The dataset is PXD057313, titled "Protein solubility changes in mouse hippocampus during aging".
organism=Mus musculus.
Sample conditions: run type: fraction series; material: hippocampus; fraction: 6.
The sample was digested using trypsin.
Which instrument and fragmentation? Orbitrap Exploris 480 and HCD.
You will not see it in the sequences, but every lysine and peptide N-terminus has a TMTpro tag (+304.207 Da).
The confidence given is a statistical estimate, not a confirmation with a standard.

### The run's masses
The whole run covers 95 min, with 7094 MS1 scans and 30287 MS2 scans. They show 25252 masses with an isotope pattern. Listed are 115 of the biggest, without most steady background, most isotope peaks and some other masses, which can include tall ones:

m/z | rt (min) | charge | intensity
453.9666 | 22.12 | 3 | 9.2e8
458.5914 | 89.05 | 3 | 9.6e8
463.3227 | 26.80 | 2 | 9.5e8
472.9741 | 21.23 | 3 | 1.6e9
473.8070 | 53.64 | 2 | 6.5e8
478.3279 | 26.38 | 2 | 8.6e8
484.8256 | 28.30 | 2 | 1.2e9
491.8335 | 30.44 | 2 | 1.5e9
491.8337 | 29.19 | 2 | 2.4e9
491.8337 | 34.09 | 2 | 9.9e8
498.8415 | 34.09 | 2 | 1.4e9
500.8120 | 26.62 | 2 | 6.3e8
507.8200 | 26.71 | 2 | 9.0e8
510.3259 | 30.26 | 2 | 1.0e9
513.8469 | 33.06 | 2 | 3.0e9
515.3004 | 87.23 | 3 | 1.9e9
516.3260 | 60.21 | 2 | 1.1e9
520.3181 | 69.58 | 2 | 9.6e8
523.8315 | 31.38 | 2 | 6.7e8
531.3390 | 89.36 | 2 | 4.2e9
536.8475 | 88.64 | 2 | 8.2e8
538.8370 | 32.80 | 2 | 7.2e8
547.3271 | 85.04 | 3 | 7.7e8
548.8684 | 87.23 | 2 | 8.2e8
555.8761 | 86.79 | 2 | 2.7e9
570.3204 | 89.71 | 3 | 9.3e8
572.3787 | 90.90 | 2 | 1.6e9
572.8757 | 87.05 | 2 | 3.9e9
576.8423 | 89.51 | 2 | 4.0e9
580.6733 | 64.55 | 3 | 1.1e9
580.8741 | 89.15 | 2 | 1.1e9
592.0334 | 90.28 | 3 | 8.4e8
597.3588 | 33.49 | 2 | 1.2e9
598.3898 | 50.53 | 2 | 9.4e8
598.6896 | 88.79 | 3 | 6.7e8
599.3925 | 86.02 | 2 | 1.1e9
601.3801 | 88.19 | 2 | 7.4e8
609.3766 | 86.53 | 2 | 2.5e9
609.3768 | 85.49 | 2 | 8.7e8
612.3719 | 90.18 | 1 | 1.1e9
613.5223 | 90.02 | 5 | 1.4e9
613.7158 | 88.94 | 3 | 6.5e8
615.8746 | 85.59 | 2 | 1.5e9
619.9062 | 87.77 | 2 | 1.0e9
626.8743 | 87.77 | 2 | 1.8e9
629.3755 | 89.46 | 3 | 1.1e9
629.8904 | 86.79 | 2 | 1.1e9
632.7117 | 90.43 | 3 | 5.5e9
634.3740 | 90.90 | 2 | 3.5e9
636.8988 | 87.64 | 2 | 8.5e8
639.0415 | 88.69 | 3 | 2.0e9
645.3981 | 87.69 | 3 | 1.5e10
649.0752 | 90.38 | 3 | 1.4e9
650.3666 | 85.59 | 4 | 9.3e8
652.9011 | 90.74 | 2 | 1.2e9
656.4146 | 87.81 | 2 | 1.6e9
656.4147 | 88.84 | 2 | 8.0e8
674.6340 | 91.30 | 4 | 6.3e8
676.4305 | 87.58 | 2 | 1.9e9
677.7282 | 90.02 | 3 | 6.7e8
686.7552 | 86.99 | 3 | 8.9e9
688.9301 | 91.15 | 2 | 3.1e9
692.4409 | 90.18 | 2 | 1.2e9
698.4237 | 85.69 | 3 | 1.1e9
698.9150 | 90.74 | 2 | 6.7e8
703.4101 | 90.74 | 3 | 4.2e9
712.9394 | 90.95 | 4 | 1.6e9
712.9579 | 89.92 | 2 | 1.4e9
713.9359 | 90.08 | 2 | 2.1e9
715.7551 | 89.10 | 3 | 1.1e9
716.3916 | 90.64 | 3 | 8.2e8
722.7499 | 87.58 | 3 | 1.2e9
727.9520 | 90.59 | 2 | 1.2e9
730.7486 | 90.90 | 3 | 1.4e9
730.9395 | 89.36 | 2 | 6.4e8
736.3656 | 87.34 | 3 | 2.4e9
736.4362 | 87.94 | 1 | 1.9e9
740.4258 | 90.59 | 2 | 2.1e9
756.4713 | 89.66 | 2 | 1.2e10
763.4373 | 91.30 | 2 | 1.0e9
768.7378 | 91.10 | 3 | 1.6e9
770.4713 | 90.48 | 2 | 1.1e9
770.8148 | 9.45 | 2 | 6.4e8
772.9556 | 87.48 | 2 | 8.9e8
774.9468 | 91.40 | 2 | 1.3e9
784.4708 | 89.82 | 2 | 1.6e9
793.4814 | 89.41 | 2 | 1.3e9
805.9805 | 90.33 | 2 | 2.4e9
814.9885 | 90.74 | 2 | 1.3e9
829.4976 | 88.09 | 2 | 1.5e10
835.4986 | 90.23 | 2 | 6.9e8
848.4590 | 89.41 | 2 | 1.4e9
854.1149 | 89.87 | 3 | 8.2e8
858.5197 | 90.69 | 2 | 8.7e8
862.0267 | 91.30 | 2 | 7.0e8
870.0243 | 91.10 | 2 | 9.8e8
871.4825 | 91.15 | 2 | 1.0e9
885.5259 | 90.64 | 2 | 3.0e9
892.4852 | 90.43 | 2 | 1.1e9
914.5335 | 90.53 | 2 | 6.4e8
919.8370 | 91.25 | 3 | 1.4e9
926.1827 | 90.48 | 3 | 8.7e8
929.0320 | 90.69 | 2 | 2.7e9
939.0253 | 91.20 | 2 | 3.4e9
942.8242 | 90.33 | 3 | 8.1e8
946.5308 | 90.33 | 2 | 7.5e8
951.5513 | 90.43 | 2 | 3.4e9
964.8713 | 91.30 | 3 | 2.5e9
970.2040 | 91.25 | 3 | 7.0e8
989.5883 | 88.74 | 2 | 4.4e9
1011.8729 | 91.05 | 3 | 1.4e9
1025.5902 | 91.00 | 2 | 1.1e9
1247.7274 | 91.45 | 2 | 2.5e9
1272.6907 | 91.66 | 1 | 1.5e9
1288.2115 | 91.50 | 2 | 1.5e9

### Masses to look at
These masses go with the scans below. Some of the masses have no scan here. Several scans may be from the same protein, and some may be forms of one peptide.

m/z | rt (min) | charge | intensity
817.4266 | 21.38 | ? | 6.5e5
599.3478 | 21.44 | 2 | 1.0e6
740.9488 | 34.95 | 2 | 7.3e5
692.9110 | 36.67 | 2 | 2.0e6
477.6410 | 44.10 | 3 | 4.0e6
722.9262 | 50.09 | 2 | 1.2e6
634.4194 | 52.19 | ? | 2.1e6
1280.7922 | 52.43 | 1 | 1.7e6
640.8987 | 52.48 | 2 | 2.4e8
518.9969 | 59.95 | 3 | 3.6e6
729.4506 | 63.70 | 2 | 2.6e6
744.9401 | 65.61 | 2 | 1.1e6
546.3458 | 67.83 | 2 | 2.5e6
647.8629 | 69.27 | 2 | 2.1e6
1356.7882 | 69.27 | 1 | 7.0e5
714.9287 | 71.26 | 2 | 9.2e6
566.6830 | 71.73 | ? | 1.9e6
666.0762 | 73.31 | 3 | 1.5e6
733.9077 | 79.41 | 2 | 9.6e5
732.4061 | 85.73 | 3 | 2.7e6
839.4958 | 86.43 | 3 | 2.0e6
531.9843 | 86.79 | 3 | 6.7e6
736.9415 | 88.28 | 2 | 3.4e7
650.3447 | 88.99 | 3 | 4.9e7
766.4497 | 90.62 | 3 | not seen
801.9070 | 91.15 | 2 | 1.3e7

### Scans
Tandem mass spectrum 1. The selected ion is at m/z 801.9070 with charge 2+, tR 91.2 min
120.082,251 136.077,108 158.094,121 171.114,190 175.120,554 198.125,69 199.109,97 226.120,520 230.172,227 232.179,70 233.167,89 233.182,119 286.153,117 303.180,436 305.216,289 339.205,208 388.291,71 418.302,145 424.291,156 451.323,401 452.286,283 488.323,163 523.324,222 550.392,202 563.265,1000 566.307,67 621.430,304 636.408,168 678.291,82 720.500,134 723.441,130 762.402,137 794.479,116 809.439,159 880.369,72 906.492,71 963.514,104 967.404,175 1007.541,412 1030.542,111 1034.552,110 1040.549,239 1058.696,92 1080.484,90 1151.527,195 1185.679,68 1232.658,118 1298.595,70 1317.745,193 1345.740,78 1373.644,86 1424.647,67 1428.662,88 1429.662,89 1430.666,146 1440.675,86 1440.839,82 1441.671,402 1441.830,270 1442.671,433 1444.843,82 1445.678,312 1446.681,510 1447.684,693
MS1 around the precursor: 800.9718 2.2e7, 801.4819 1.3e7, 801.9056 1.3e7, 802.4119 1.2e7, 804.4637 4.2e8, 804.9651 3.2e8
Assignments: 175.12 y1+, 303.18 y2+, 563.27 y4+, 678.29 y5+, 880.37 y7+, 967.40 y8+, 1080.48 y9+, 1151.53 y10+, 452.29 b1+, 523.32 b2+, 636.41 b3+, 723.44 b4+, 794.48 b5+, 1040.55 b7+, 158.09 y1-NH3+, 286.15 y2-NH3+, 424.29 a1+, 120.08 imm(F), 305.22 tag ion
Best match: FALSAMDMEQR
How sure: 99%
Alternatives: nothing close
Source protein: Glutaminase kidney isoform, mitochondrial (Gls, D3Z7P3)

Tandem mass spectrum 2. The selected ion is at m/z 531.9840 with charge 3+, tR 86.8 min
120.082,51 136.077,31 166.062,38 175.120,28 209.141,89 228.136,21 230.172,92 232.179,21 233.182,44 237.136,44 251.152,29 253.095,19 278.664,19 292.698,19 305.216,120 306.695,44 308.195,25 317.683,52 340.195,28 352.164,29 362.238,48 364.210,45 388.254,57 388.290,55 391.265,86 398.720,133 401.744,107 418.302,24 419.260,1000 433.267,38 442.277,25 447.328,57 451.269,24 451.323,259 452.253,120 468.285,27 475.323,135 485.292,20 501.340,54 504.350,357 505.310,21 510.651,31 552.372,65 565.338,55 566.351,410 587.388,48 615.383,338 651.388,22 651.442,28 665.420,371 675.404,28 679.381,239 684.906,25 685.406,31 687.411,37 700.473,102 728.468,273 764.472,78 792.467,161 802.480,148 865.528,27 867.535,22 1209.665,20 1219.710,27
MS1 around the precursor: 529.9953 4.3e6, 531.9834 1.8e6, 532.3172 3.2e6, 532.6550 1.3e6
Assignments: 451.32 y1+, 566.35 y2+, 665.42 y3+, 802.48 y4+, 401.74 y4++, 452.25 b1+, 565.34 b2+, 679.38 b3+, 792.47 b4+, 501.34 b2-CH4SO+, 615.38 b3-CH4SO+, 728.47 b4-CH4SO+, 865.53 b5-CH4SO+, 651.39 a3+, 764.47 a4+, 510.65 prec-CH4SO+++, 352.16 int HVD, 305.22 tag ion
Best match: M[+15.9949]LNIHVDK
How sure: 99%
Alternatives: nothing close
Source protein: WD repeat-containing protein 47 (Wdr47, Q8CGF6)

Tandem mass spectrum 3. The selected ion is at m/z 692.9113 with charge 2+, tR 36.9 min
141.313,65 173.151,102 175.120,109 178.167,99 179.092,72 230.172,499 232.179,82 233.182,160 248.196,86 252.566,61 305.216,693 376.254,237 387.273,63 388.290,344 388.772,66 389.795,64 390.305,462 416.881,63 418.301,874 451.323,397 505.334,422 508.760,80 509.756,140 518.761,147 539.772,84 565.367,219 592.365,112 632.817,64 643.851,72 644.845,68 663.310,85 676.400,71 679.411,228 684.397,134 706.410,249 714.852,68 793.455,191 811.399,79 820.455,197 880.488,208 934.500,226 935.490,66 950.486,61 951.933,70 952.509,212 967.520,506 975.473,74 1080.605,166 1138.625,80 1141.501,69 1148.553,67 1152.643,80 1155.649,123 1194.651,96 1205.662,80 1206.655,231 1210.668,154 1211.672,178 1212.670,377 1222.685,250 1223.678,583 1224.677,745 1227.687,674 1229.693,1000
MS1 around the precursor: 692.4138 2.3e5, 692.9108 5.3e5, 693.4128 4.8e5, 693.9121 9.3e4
Assignments: 451.32 y1+, 565.37 y2+, 679.41 y3+, 793.46 y4+, 880.49 y5+, 967.52 y6+, 418.30 b1+, 505.33 b2+, 592.37 b3+, 706.41 b4+, 820.46 b5+, 934.50 b6+, 950.49 y6-NH3+, 390.31 a1+, 684.40 prec-NH3++, 305.22 tag ion
Best match: LSSNNNK
How sure: 99%
Alternatives: nothing close
Source protein: GB1/RHD3-type G domain-containing protein (Atl2, Q8BYP9)

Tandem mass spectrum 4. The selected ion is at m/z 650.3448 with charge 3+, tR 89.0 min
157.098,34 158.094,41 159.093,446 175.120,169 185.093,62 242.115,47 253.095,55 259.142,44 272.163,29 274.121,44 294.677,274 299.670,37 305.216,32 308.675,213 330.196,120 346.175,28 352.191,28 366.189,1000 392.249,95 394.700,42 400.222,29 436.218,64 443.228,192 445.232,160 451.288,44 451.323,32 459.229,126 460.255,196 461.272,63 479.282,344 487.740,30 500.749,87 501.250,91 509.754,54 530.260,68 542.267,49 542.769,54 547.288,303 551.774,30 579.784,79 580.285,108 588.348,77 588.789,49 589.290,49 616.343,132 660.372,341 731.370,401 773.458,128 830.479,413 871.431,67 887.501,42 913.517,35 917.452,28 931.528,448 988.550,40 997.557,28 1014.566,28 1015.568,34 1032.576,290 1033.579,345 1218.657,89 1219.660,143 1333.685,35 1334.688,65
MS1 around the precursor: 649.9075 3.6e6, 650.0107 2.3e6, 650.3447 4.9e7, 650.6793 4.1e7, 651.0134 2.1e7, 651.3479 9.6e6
Assignments: 175.12 y1+, 460.26 y4+, 547.29 y5+, 660.37 y6+, 773.46 y7+, 830.48 y8+, 931.53 y9+, 1032.58 y10+, 1218.66 y11+, 1333.69 y12+, 445.23 y12+++, 392.25 b1+, 479.28 b2+, 616.34 b3+, 308.68 b3++, 731.37 b4+, 366.19 b4++, 917.45 b5+, 459.23 b5++, 509.75 b6++, 588.79 b8++, 158.09 y1-NH3+, 259.14 y2-NH3+, 346.18 y3-NH3+, 443.23 y4-NH3+, 530.26 y5-NH3+, 913.52 y9-H2O+, 1014.57 y10-H2O+, 461.27 b2-H2O+, 299.67 b3-H2O++, 500.75 b6-H2O++, 579.78 b8-H2O++, 451.29 a2+, 588.35 a3+, 157.10 int SP-CO, 185.09 int SP, 253.10 int HD, 272.16 int TGL, 159.09 imm(W), 305.22 tag ion, 501.25 b6-H2O++ iso1, 580.29 b8-H2O++ iso1, 589.29 b8++ iso1, 1015.57 y10-H2O+ iso1, 1033.58 y10+ iso1
Best match: SSHDWTTGLLSPSTR
How sure: 99%
Alternatives: nothing close
Source protein: A-kinase anchor protein SPHKAP (Sphkap, Q6NSW3)

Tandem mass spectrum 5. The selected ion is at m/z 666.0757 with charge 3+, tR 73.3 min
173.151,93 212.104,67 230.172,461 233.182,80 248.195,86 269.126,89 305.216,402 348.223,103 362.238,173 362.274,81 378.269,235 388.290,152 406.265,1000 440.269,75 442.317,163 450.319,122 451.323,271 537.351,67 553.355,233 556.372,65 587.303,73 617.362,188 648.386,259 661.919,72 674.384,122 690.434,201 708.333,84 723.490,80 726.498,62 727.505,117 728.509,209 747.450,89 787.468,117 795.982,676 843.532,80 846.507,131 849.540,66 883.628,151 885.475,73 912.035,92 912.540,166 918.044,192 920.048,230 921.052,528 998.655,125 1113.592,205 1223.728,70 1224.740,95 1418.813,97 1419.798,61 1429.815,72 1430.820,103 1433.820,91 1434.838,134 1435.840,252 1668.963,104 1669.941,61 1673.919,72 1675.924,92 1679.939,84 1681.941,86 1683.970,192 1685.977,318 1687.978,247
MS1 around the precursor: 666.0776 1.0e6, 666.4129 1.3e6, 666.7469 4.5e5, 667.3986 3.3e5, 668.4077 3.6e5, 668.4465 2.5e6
Assignments: 451.32 y1+, 883.63 y2+, 442.32 y2++, 998.66 y3+, 556.37 y4++, 661.92 y6++, 690.43 y7++, 747.45 y8++, 795.98 y9++, 406.27 b1+, 617.36 b3+, 674.38 b4+, 885.48 b6+, 1113.59 b8+, 787.47 y9-NH3++, 378.27 a1+, 269.13 int PNG, 305.22 tag ion
Best match: TPNGPNIDKK
How sure: 99%
Alternatives: nothing close
Source protein: Heat shock protein 105 kDa (Hsph1, Q61699)

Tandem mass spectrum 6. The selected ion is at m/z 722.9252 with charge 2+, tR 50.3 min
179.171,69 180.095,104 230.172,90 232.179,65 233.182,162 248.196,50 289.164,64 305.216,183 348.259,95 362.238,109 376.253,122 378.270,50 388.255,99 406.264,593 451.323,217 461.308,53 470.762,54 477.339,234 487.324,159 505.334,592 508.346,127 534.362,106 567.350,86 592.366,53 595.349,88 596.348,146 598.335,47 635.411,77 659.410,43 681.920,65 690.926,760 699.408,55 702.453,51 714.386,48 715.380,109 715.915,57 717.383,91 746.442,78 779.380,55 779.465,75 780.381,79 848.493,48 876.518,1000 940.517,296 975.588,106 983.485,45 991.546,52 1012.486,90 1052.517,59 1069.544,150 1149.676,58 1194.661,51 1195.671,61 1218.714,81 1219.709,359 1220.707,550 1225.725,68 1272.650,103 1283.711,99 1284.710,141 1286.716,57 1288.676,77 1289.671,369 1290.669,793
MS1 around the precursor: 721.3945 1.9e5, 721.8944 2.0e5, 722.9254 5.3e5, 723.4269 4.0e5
Assignments: 451.32 y1+, 699.41 y3+, 940.52 y6+, 470.76 y6++, 406.26 b1+, 505.33 b2+, 659.41 b4+, 746.44 b5+, 534.36 y2-CH4SO+, 635.41 y3-CH4SO+, 779.47 y5-CH4SO+, 876.52 y6-CH4SO+, 975.59 y7-CH4SO+, 487.32 b2-H2O+, 378.27 a1+, 477.34 a2+, 690.93 prec-CH4SO++, 305.22 tag ion
Best match: TVPGSTM[+15.9949]K
How sure: 95%
Alternatives: nothing close
Source protein: Adhesion G protein-coupled receptor B2 (Adgrb2, Q8CGM1)

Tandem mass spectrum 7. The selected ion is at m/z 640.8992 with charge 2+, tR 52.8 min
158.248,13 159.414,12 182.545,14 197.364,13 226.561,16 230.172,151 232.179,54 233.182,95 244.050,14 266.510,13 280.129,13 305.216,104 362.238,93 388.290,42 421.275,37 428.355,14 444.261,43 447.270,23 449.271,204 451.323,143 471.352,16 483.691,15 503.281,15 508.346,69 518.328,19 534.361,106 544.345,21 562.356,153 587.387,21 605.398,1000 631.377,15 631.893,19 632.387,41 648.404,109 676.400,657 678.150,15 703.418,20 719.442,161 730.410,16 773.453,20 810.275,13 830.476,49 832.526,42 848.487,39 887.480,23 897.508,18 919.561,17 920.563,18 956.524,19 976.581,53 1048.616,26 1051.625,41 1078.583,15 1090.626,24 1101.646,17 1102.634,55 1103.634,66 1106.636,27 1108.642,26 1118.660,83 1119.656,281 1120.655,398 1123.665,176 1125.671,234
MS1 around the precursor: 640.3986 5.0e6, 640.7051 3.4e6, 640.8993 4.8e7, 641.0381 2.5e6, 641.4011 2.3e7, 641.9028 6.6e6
Assignments: 451.32 y1+, 508.35 y2+, 605.40 y3+, 719.44 y4+, 832.53 y5+, 919.56 y6+, 362.24 b1+, 449.27 b2+, 562.36 b3+, 676.40 b4+, 773.45 b5+, 830.48 b6+, 587.39 y3-H2O+, 544.35 b3-H2O+, 421.28 a2+, 534.36 a3+, 648.40 a4+, 631.89 prec-H2O++, 632.39 prec-NH3++, 305.22 tag ion, 920.56 y6+ iso1
Best match: GSLNPGK
How sure: 99%
Alternatives: nothing close
Source protein: Hexokinase-1 (Hk1, P17710) (or a close relative)

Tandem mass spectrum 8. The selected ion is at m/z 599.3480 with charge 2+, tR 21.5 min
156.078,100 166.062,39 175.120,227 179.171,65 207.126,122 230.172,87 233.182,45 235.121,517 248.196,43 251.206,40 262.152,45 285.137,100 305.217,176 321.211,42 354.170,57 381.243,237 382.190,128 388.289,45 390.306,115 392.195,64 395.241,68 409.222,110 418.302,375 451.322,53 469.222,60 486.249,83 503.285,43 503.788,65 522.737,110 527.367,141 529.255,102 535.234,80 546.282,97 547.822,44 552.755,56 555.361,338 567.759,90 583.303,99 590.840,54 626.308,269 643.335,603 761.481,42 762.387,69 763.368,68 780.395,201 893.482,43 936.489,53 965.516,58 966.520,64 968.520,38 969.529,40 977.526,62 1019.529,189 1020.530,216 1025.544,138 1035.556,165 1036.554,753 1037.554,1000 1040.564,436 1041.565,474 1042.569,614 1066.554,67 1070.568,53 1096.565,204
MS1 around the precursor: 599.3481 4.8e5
Assignments: 175.12 y1+, 262.15 y2+, 409.22 y3+, 546.28 y4+, 643.34 y5+, 780.40 y6+, 418.30 b1+, 555.36 b2+, 395.24 b4++, 392.20 y3-NH3+, 529.26 y4-NH3+, 626.31 y5-NH3+, 762.39 y6-H2O+, 763.37 y6-NH3+, 382.19 y6-NH3++, 503.29 b6-H2O++, 390.31 a1+, 527.37 a2+, 590.84 prec-NH3++, 469.22 int PHFS, 305.22 tag ion
Best match: LHPHFSR
How sure: 99%
Alternatives: nothing close
Source protein: Hexokinase-1 (Hk1, P17710) (or a close relative)

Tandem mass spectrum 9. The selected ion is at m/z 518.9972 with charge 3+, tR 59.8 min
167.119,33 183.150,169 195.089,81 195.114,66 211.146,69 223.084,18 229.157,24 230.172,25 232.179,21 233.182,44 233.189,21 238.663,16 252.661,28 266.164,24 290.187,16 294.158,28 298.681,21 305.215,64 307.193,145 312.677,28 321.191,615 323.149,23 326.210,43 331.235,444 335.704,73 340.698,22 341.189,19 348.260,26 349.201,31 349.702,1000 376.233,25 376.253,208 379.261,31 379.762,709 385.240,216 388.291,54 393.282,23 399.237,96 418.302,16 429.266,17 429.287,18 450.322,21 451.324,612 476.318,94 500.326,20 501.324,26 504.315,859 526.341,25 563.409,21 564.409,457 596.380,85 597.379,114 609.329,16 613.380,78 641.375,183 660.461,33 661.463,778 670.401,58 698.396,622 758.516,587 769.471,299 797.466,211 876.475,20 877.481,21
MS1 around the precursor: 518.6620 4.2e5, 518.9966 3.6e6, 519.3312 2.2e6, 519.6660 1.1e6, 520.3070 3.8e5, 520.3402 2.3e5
Assignments: 451.32 y1+, 564.41 y2+, 661.46 y3+, 331.24 y3++, 758.52 y4+, 379.76 y4++, 526.34 y7++, 376.25 b1+, 504.32 b2+, 641.38 b3+, 321.19 b3++, 698.40 b4+, 349.70 b4++, 797.47 b5+, 399.24 b5++, 312.68 b3-NH3++, 340.70 b4-H2O++, 341.19 b4-NH3++, 348.26 a1+, 476.32 a2+, 613.38 a3+, 670.40 a4+, 769.47 a5+, 167.12 int PP-CO, 183.15 int PL-CO, 195.09 int HG, 195.11 int PP, 211.15 int PL, 294.16 int HGV, 323.15 int QHG, 305.22 tag ion
Best match: AQHGVPPLK
How sure: 99%
Alternatives: nothing close
Source protein: Golgi-associated plant pathogenesis-related protein 1 (Glipr2, Q9CYL5)

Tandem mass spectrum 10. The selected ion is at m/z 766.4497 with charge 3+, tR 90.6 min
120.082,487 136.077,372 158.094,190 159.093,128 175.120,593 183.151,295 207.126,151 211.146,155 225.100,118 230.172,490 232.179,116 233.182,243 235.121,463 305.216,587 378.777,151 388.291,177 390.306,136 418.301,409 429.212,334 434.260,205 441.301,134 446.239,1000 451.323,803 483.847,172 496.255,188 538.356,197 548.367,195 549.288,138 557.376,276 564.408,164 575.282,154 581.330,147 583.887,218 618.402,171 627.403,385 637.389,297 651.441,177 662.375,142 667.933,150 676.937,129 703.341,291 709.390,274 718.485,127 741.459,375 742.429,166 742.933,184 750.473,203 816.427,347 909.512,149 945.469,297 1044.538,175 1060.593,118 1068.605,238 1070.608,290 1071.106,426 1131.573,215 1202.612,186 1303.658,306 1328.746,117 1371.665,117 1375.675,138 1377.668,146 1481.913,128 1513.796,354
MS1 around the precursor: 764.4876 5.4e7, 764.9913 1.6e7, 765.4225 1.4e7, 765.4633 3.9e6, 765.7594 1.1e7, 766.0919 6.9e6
Assignments: 175.12 y1+, 446.24 y4+, 575.28 y5+, 703.34 y6+, 816.43 y7+, 945.47 y8+, 1044.54 y9+, 1131.57 y10+, 1202.61 y11+, 1303.66 y12+, 1513.80 y14+, 418.30 b1+, 441.30 b5++, 548.37 b7++, 583.89 b8++, 627.40 b9++, 676.94 b10++, 1481.91 b11+, 741.46 b11++, 158.09 y1-NH3+, 429.21 y4-NH3+, 557.38 b2-NH3+, 618.40 b9-H2O++, 667.93 b10-H2O++, 390.31 a1+, 183.15 int PI-CO, 211.15 int PI, 305.22 tag ion
Best match: LRPIPITASVEIQEPSSR
How sure: 99%
Alternatives: nothing close
Source protein: Integrin alpha-6 (Itga6, Q61739)

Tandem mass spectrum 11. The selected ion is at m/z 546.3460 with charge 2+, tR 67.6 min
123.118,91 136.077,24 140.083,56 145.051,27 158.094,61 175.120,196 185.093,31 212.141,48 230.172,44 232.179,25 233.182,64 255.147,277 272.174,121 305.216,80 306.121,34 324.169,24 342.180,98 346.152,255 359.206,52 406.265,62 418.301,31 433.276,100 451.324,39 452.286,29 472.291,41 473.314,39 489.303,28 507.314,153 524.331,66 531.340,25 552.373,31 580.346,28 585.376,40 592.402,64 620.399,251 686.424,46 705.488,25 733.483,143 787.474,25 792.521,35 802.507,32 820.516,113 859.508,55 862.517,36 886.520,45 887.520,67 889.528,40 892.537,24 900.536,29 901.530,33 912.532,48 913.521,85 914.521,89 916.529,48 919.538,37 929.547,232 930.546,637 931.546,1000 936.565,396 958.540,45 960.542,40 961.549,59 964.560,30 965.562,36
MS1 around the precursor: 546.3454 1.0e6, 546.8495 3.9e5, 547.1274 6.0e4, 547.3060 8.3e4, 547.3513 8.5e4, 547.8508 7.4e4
Assignments: 175.12 y1+, 272.17 y2+, 359.21 y3+, 472.29 y4+, 585.38 y5+, 686.42 y6+, 406.27 b1+, 507.31 b2+, 620.40 b3+, 733.48 b4+, 820.52 b5+, 158.09 y1-NH3+, 255.15 y2-NH3+, 342.18 y3-NH3+, 489.30 b2-H2O+, 802.51 b5-H2O+, 592.40 a3+, 705.49 a4+, 792.52 a5+, 305.22 tag ion
Best match: TTLLSPR
How sure: 99%
Alternatives: nothing close
Source protein: Disks large-associated protein 4 (Dlgap4, B1AZP2) (or a close relative)

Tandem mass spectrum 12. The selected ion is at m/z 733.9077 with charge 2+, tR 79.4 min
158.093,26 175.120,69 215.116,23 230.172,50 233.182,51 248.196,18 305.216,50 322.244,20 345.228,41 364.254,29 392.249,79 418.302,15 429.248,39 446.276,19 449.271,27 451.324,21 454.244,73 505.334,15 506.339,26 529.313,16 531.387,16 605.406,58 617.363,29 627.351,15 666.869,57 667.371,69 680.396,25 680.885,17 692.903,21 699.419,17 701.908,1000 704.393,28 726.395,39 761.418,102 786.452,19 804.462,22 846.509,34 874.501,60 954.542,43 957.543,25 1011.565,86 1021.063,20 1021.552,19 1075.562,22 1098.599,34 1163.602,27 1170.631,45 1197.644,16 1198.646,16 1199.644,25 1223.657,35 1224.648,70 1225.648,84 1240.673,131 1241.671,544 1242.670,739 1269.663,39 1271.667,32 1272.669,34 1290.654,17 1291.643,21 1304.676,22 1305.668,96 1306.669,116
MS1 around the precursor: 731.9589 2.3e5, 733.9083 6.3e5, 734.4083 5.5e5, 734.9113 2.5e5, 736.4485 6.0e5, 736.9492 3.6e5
Assignments: 175.12 y1+, 345.23 y3+, 446.28 y4+, 1075.56 y11+, 392.25 b1+, 449.27 b2+, 617.36 b4+, 704.39 b5+, 761.42 b6+, 874.50 b7+, 158.09 y1-NH3+, 215.12 y2-NH3+, 429.25 y4-NH3+, 529.31 y5-CH4SO+, 699.42 y7-CH4SO+, 786.45 y8-CH4SO+, 954.54 y10-CH4SO+, 1011.57 y11-CH4SO+, 957.54 b8-CH4SO+, 364.25 a1+, 846.51 a7+, 701.91 prec-CH4SO++, 305.22 tag ion
Best match: SGPASGLM[+15.9949]TLGR
How sure: 90%
Alternatives: nothing close
Source protein: Disks large-associated protein 4 (Dlgap4, B1AZP2)

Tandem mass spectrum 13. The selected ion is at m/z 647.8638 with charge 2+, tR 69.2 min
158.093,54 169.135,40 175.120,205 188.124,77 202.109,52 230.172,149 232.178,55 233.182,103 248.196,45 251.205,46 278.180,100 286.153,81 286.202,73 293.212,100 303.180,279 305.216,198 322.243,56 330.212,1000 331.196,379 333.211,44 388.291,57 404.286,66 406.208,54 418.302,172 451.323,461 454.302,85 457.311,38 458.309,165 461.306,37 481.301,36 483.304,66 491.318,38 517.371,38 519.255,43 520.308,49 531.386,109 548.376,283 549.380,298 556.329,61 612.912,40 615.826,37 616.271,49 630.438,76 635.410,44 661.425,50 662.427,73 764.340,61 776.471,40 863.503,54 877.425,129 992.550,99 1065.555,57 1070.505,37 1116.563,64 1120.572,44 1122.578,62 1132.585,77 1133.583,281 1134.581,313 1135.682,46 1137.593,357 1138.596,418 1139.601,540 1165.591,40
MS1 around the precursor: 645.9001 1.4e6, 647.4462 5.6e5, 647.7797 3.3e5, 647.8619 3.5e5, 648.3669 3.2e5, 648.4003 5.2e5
Assignments: 175.12 y1+, 303.18 y2+, 519.26 y4+, 764.34 y6+, 877.43 y7+, 418.30 b1+, 531.39 b2+, 662.43 b3+, 776.47 b4+, 863.50 b5+, 992.55 b6+, 158.09 y1-NH3+, 286.15 y2-NH3+, 616.27 y5-NH3+, 305.22 tag ion
Best match: LLMNSEQR
How sure: 99%
Alternatives: nothing close
Source protein: Guided entry of tail-anchored proteins factor CAMLG (Camlg, P49070)

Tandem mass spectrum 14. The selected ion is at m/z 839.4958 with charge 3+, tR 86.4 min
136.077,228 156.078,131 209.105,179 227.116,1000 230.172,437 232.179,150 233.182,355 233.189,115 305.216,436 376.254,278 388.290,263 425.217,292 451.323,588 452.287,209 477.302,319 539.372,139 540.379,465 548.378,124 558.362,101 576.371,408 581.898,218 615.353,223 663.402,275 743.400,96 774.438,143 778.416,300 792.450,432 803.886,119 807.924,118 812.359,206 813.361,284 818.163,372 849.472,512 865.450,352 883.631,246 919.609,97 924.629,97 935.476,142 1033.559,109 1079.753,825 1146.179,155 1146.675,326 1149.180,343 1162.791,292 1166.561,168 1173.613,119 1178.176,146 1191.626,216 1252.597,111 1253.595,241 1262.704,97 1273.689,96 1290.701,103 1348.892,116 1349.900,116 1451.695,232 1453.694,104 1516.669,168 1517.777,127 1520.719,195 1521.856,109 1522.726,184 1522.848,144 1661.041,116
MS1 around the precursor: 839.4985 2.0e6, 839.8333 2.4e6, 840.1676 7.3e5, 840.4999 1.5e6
Assignments: 451.32 y1+, 883.63 y2+, 1079.75 y4+, 540.38 y4++, 376.25 b1+, 477.30 b2+, 576.37 b3+, 663.40 b4+, 792.45 b5+, 849.47 b6+, 1033.56 b8+, 1191.63 b10+, 1290.70 b11+, 1162.79 y5-CH4SO+, 1348.89 y7-CH4SO+, 1661.04 y11-CH4SO+, 558.36 b3-H2O+, 774.44 b5-H2O+, 1173.61 b10-H2O+, 548.38 a3+, 1262.70 a11+, 818.16 prec-CH4SO+++, 305.22 tag ion, 1349.90 y7-CH4SO+ iso1
Best match: ATVSEGPSASVM[+15.9949]PVKK
How sure: 99%
Alternatives: nothing close
Source protein: Phosphatidylinositol 4-phosphate 5-kinase type-1 alpha (Pip5k1a, P70182)

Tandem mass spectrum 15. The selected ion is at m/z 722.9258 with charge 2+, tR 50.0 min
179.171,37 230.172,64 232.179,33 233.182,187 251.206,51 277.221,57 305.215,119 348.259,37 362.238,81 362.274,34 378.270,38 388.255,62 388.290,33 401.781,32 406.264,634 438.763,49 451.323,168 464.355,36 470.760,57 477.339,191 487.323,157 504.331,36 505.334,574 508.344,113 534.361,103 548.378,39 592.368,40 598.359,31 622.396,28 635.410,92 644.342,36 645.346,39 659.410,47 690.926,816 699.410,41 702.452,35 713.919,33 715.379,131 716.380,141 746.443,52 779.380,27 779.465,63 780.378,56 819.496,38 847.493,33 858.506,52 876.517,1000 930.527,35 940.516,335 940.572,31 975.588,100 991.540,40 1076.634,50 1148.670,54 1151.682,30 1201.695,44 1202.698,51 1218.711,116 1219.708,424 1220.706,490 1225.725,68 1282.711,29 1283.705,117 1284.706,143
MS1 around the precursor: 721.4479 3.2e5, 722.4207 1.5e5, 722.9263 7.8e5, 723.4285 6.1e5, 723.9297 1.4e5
Same precursor as scan 6 and at about the same time. Recurring here: scan 6's b1+, b2+, b4+, b5+, y1+, y3+, y6+ and y6++.
Assignments: 451.32 y1+, 598.36 y2+, 699.41 y3+, 940.52 y6+, 470.76 y6++, 406.26 b1+, 505.33 b2+, 659.41 b4+, 746.44 b5+, 847.49 b6+, 534.36 y2-CH4SO+, 635.41 y3-CH4SO+, 779.47 y5-CH4SO+, 876.52 y6-CH4SO+, 438.76 y6-CH4SO++, 975.59 y7-CH4SO+, 487.32 b2-H2O+, 930.53 b7-CH4SO+, 378.27 a1+, 477.34 a2+, 819.50 a6+, 690.93 prec-CH4SO++, 713.92 prec-H2O++, 305.22 tag ion
Best match: TVPGSTM[+15.9949]K
How sure: 99%
Alternatives: nothing close
Source protein: Adhesion G protein-coupled receptor B2 (Adgrb2, Q8CGM1)

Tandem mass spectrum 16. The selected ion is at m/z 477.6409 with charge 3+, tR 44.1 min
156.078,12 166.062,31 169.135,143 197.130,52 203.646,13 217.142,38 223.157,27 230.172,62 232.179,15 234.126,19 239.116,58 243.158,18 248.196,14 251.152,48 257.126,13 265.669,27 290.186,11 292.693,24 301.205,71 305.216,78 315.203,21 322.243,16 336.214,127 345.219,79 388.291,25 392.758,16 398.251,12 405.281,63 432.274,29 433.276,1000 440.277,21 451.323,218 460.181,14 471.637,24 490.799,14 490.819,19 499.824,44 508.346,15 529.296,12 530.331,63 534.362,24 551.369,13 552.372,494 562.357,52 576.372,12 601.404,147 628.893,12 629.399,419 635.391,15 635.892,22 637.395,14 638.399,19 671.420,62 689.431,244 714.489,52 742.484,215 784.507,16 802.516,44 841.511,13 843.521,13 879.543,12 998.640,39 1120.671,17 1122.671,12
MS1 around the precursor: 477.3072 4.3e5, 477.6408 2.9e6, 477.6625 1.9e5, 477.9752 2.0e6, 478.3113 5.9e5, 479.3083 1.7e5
Assignments: 451.32 y1+, 552.37 y2+, 689.43 y3+, 345.22 y3++, 802.52 y4+, 998.64 y6+, 499.82 y6++, 433.28 b1+, 530.33 b2+, 629.40 b3+, 742.48 b4+, 879.54 b5+, 440.28 b5++, 490.80 b6++, 534.36 y2-H2O+, 671.42 y3-H2O+, 336.21 y3-H2O++, 784.51 y4-H2O+, 392.76 y4-H2O++, 490.82 y6-H2O++, 405.28 a1+, 601.40 a3+, 714.49 a4+, 471.64 prec-H2O+++, 169.14 int PV-CO, 197.13 int PV, 223.16 int IH-CO, 239.12 int HT, 251.15 int IH, 305.22 tag ion
Best match: QPVIHTK
How sure: 99%
Alternatives: nothing close
Source protein: Very low-density lipoprotein receptor (Vldlr, P98156)

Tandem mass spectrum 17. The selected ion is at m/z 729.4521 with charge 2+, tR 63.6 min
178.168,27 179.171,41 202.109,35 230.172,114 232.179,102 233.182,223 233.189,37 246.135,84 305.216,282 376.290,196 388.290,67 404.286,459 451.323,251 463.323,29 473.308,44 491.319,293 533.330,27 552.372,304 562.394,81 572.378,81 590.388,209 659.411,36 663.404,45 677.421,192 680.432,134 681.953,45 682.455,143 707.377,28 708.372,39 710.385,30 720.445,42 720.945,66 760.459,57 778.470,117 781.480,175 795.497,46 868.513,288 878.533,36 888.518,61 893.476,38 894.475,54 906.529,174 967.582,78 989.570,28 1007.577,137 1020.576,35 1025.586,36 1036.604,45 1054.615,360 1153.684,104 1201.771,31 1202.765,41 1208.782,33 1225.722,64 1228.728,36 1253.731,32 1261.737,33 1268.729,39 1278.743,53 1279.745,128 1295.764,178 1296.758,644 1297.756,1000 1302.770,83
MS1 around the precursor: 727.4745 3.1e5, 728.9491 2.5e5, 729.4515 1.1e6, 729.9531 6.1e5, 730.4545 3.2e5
Assignments: 451.32 y1+, 552.37 y2+, 680.43 y3+, 781.48 y4+, 868.51 y5+, 967.58 y6+, 1054.62 y7+, 404.29 b1+, 491.32 b2+, 590.39 b3+, 677.42 b4+, 778.47 b5+, 906.53 b6+, 1007.58 b7+, 663.40 y3-NH3+, 1036.60 y7-H2O+, 473.31 b2-H2O+, 572.38 b3-H2O+, 659.41 b4-H2O+, 760.46 b5-H2O+, 888.52 b6-H2O+, 989.57 b7-H2O+, 376.29 a1+, 463.32 a2+, 562.39 a3+, 878.53 a6+, 720.45 prec-H2O++, 305.22 tag ion, 720.95 prec-H2O++ iso1
Best match: VSVSTQTK
How sure: 99%
Alternatives: nothing close
Source protein: Zinc finger MYND domain-containing protein 11 (Zmynd11, Q8R5C8)

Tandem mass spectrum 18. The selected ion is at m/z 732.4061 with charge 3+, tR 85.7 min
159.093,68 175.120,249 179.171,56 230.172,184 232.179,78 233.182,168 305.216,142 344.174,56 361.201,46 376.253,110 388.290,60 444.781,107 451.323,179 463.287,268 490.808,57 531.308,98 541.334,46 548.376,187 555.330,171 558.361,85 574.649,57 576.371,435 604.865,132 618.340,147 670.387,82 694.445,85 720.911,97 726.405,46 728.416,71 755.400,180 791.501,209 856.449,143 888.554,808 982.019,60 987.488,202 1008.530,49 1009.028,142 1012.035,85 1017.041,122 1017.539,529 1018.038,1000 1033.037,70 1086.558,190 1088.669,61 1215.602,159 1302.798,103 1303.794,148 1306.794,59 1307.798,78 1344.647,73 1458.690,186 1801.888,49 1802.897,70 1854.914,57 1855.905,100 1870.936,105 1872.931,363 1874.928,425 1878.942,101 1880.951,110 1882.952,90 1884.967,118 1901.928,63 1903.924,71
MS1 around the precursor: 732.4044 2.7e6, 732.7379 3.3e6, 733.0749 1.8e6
Assignments: 175.12 y1+, 361.20 y2+, 531.31 y4+, 618.34 y5+, 755.40 y6+, 856.45 y7+, 987.49 y8+, 1086.56 y9+, 1215.60 y10+, 1344.65 y11+, 1458.69 y12+, 490.81 b3++, 555.33 b4++, 604.87 b5++, 670.39 b6++, 720.91 b7++, 344.17 y2-NH3+, 726.41 prec-H2O+++, 159.09 imm(W), 305.22 tag ion
Best match: KNEEVMTHSGLWR
How sure: 99%
Alternatives: nothing close
Source protein: Voltage-dependent calcium channel gamma-2 subunit (Cacng2, O88602) (or a close relative)
Probable second peptide in the scan: ASLPPGSVK, 2+, precursor 732.46. Ions: 451.32 y1+, 463.29 b2+, 576.37 b3+, 694.45 y4+, 791.50 y5+, 888.55 y6+, 1088.67 y8+

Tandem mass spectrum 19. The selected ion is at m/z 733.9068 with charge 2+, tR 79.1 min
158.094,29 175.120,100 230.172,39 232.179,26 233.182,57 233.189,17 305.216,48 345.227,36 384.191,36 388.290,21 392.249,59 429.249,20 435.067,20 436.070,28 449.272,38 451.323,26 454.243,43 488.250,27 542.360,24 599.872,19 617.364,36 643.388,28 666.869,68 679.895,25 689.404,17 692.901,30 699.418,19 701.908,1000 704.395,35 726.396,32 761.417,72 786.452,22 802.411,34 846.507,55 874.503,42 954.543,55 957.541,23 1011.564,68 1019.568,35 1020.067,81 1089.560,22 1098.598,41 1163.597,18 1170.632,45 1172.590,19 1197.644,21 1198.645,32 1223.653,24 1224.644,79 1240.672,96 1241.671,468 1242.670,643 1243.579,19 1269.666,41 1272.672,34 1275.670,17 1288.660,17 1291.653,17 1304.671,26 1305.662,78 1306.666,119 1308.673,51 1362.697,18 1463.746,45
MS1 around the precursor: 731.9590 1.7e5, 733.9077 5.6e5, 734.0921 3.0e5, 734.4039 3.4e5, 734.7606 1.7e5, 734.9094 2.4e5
The same precursor as scan 12 and at about the same time. Recurring here: scan 12's b1+, b2+, b4+, b5+, b6+, b7+, y1+ and y3+.
Assignments: 175.12 y1+, 345.23 y3+, 392.25 b1+, 449.27 b2+, 617.36 b4+, 704.40 b5+, 761.42 b6+, 874.50 b7+, 158.09 y1-NH3+, 429.25 y4-NH3+, 699.42 y7-CH4SO+, 786.45 y8-CH4SO+, 954.54 y10-CH4SO+, 1011.56 y11-CH4SO+, 957.54 b8-CH4SO+, 846.51 a7+, 701.91 prec-CH4SO++, 305.22 tag ion
Best match: SGPASGLM[+15.9949]TLGR
How sure: 90%
Alternatives: nothing close
Source protein: Disks large-associated protein 4 (Dlgap4, B1AZP2)

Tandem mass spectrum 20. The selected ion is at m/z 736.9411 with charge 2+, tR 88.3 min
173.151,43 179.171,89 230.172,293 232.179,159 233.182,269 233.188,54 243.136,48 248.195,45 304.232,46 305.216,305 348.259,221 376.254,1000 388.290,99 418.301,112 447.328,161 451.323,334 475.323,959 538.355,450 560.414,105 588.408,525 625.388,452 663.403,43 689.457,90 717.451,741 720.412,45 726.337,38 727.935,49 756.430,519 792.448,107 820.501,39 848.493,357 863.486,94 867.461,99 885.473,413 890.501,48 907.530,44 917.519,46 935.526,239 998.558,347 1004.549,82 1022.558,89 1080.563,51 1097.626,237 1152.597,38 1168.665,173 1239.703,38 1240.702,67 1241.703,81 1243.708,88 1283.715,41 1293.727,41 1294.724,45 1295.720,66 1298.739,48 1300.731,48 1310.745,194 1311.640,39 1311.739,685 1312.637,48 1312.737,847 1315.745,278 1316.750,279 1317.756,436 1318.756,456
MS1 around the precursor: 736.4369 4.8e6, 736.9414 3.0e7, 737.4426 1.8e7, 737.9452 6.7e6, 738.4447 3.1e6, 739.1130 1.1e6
Assignments: 451.32 y1+, 538.36 y2+, 625.39 y3+, 756.43 y4+, 885.47 y5+, 998.56 y6+, 1097.63 y7+, 376.25 b1+, 475.32 b2+, 588.41 b3+, 717.45 b4+, 848.49 b5+, 935.53 b6+, 1022.56 b7+, 867.46 y5-H2O+, 917.52 b6-H2O+, 1004.55 b7-H2O+, 348.26 a1+, 447.33 a2+, 560.41 a3+, 689.46 a4+, 820.50 a5+, 907.53 a6+, 727.94 prec-H2O++, 243.14 int IE, 305.22 tag ion
Best match: AVIEMSSK
How sure: 99%
Alternatives: nothing close
Source protein: Focal adhesion kinase 1 (Ptk2, P34152)

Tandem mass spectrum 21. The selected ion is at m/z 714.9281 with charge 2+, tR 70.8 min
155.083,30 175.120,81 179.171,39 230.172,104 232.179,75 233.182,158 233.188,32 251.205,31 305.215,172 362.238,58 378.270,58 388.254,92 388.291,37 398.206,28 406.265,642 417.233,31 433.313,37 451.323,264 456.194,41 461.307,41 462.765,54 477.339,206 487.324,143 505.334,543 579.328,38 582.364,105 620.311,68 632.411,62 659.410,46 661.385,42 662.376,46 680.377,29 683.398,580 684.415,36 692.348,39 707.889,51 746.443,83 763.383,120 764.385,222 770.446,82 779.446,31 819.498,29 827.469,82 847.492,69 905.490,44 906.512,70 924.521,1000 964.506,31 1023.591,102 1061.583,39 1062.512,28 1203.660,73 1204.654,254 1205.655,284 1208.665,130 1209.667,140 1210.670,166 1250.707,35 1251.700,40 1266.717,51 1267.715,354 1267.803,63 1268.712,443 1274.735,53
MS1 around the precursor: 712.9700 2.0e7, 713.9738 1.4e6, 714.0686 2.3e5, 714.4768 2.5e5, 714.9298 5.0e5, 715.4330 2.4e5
Compared with scan 6, this peptide measures about 15.99 Da lighter. Shared peaks include that scan's b1+, b2+, b4+, b5+ and y1+. Moved by the same mass, divided by the ion's charge: scan 6's y6+ to 924.52, y6++ to 462.77.
Assignments: 451.32 y1+, 582.36 y2+, 770.45 y4+, 827.47 y5+, 924.52 y6+, 462.77 y6++, 1023.59 y7+, 406.27 b1+, 505.33 b2+, 659.41 b4+, 746.44 b5+, 847.49 b6+, 433.31 y1-H2O+, 906.51 y6-H2O+, 487.32 b2-H2O+, 378.27 a1+, 477.34 a2+, 819.50 a6+, 155.08 int PG, 305.22 tag ion
Best match: TVPGSTMK
How sure: 99%
Alternatives: nothing close
Source protein: Adhesion G protein-coupled receptor B2 (Adgrb2, Q8CGM1)

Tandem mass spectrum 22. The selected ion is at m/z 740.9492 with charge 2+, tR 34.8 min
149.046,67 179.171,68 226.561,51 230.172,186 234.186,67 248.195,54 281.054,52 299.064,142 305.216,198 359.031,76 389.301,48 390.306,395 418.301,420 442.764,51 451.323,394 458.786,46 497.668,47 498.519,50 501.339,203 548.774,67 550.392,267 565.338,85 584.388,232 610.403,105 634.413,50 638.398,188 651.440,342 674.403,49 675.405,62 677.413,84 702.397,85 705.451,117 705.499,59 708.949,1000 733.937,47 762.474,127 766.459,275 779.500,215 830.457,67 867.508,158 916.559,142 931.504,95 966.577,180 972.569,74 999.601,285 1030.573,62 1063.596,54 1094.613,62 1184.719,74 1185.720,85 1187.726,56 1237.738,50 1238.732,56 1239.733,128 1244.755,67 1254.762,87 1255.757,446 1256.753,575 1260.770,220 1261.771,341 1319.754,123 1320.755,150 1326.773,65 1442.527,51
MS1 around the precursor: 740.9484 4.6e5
Assignments: 451.32 y1+, 550.39 y2+, 651.44 y3+, 779.50 y4+, 916.56 y5+, 458.79 y5++, 1063.60 y6+, 418.30 b1+, 565.34 b2+, 702.40 b3+, 830.46 b4+, 931.50 b5+, 1030.57 b6+, 634.41 y3-NH3+, 762.47 y4-NH3+, 999.60 y6-CH4SO+, 501.34 b2-CH4SO+, 638.40 b3-CH4SO+, 766.46 b4-CH4SO+, 867.51 b5-CH4SO+, 966.58 b6-CH4SO+, 390.31 a1+, 674.40 a3+, 708.95 prec-CH4SO++, 305.22 tag ion
Best match: IM[+15.9949]HQTVK
How sure: 99%
Alternatives: nothing close
Source protein: Hexokinase-1 (Hk1, P17710)

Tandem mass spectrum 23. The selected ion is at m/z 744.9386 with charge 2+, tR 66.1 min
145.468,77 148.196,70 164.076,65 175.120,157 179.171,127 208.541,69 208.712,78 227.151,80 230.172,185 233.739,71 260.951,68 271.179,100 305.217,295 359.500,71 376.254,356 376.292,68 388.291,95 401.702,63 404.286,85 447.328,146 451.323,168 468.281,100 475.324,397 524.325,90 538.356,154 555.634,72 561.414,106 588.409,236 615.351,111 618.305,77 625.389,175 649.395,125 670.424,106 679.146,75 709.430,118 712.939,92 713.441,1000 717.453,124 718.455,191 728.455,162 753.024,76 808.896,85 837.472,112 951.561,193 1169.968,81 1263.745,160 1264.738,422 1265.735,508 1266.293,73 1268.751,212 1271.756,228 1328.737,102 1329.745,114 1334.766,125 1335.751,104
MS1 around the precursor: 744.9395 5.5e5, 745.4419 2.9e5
Against scan 20, the neutral mass is about 15.99 Da heavier. The peaks in common include scan 20's b1+, b2+, b3+, b4+, y1+, y2+ and y3+.
Assignments: 451.32 y1+, 538.36 y2+, 625.39 y3+, 376.25 b1+, 475.32 b2+, 588.41 b3+, 717.45 b4+, 837.47 y5-CH4SO+, 447.33 a2+, 712.94 prec-CH4SO++, 305.22 tag ion
Best match: AVIEM[+15.9949]SSK
How sure: 99%
Alternatives: nothing close
Source protein: Focal adhesion kinase 1 (Ptk2, P34152)

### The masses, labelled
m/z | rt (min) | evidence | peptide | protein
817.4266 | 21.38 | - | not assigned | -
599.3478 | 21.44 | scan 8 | LHPHFSR | Hk1 (or a close relative)
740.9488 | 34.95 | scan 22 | IM[+15.9949]HQTVK | Hk1
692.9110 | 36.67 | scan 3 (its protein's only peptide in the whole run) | LSSNNNK | Atl2 (rests on one peptide)
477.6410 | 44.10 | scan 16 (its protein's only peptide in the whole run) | QPVIHTK | Vldlr (rests on one peptide)
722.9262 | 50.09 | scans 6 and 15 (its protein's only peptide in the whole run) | TVPGSTM[+15.9949]K | Adgrb2 (rests on one peptide)
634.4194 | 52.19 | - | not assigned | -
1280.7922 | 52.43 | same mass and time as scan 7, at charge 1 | GSLNPGK | Hk1 (or a close relative)
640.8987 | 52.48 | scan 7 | GSLNPGK | Hk1 (or a close relative)
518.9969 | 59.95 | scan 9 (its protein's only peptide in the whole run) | AQHGVPPLK | Glipr2 (rests on one peptide)
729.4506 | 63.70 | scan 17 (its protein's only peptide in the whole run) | VSVSTQTK | Zmynd11 (rests on one peptide)
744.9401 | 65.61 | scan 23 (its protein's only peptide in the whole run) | AVIEM[+15.9949]SSK | Ptk2 (rests on one peptide)
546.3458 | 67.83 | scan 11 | TTLLSPR | Dlgap4 (or a close relative)
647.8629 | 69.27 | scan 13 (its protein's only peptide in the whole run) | LLMNSEQR | Camlg (rests on one peptide)
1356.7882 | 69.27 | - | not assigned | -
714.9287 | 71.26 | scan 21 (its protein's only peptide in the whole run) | TVPGSTMK | Adgrb2 (rests on one peptide)
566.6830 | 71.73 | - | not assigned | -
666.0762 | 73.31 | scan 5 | TPNGPNIDKK | Hsph1
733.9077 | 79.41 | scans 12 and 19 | SGPASGLM[+15.9949]TLGR | Dlgap4
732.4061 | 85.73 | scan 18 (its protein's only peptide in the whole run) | KNEEVMTHSGLWR | Cacng2 (or a close relative) (rests on one peptide)
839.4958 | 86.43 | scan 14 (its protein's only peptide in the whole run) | ATVSEGPSASVM[+15.9949]PVKK | Pip5k1a (rests on one peptide)
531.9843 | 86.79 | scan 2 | M[+15.9949]LNIHVDK | Wdr47
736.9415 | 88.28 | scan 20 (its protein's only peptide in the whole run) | AVIEMSSK | Ptk2 (rests on one peptide)
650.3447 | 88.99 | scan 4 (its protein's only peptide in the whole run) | SSHDWTTGLLSPSTR | Sphkap (rests on one peptide)
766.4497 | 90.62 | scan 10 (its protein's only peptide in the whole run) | LRPIPITASVEIQEPSSR | Itga6 (rests on one peptide)
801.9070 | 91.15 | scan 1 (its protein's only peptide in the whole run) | FALSAMDMEQR | Gls (rests on one peptide)

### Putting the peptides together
- Scans 7, 8 and 22: 3 peptides of Hexokinase-1 (Hk1, P17710). These scans cover residues 340-346 and 923-936 of its 974 residues. 2 of the peptides could also come from a close relative.
- Scans 11, 12 and 19: 2 peptides of Disks large-associated protein 4 (Dlgap4, B1AZP2). These scans cover residues 220-231 and 342-348 of its 992 residues. 1 of the peptides could also come from a close relative.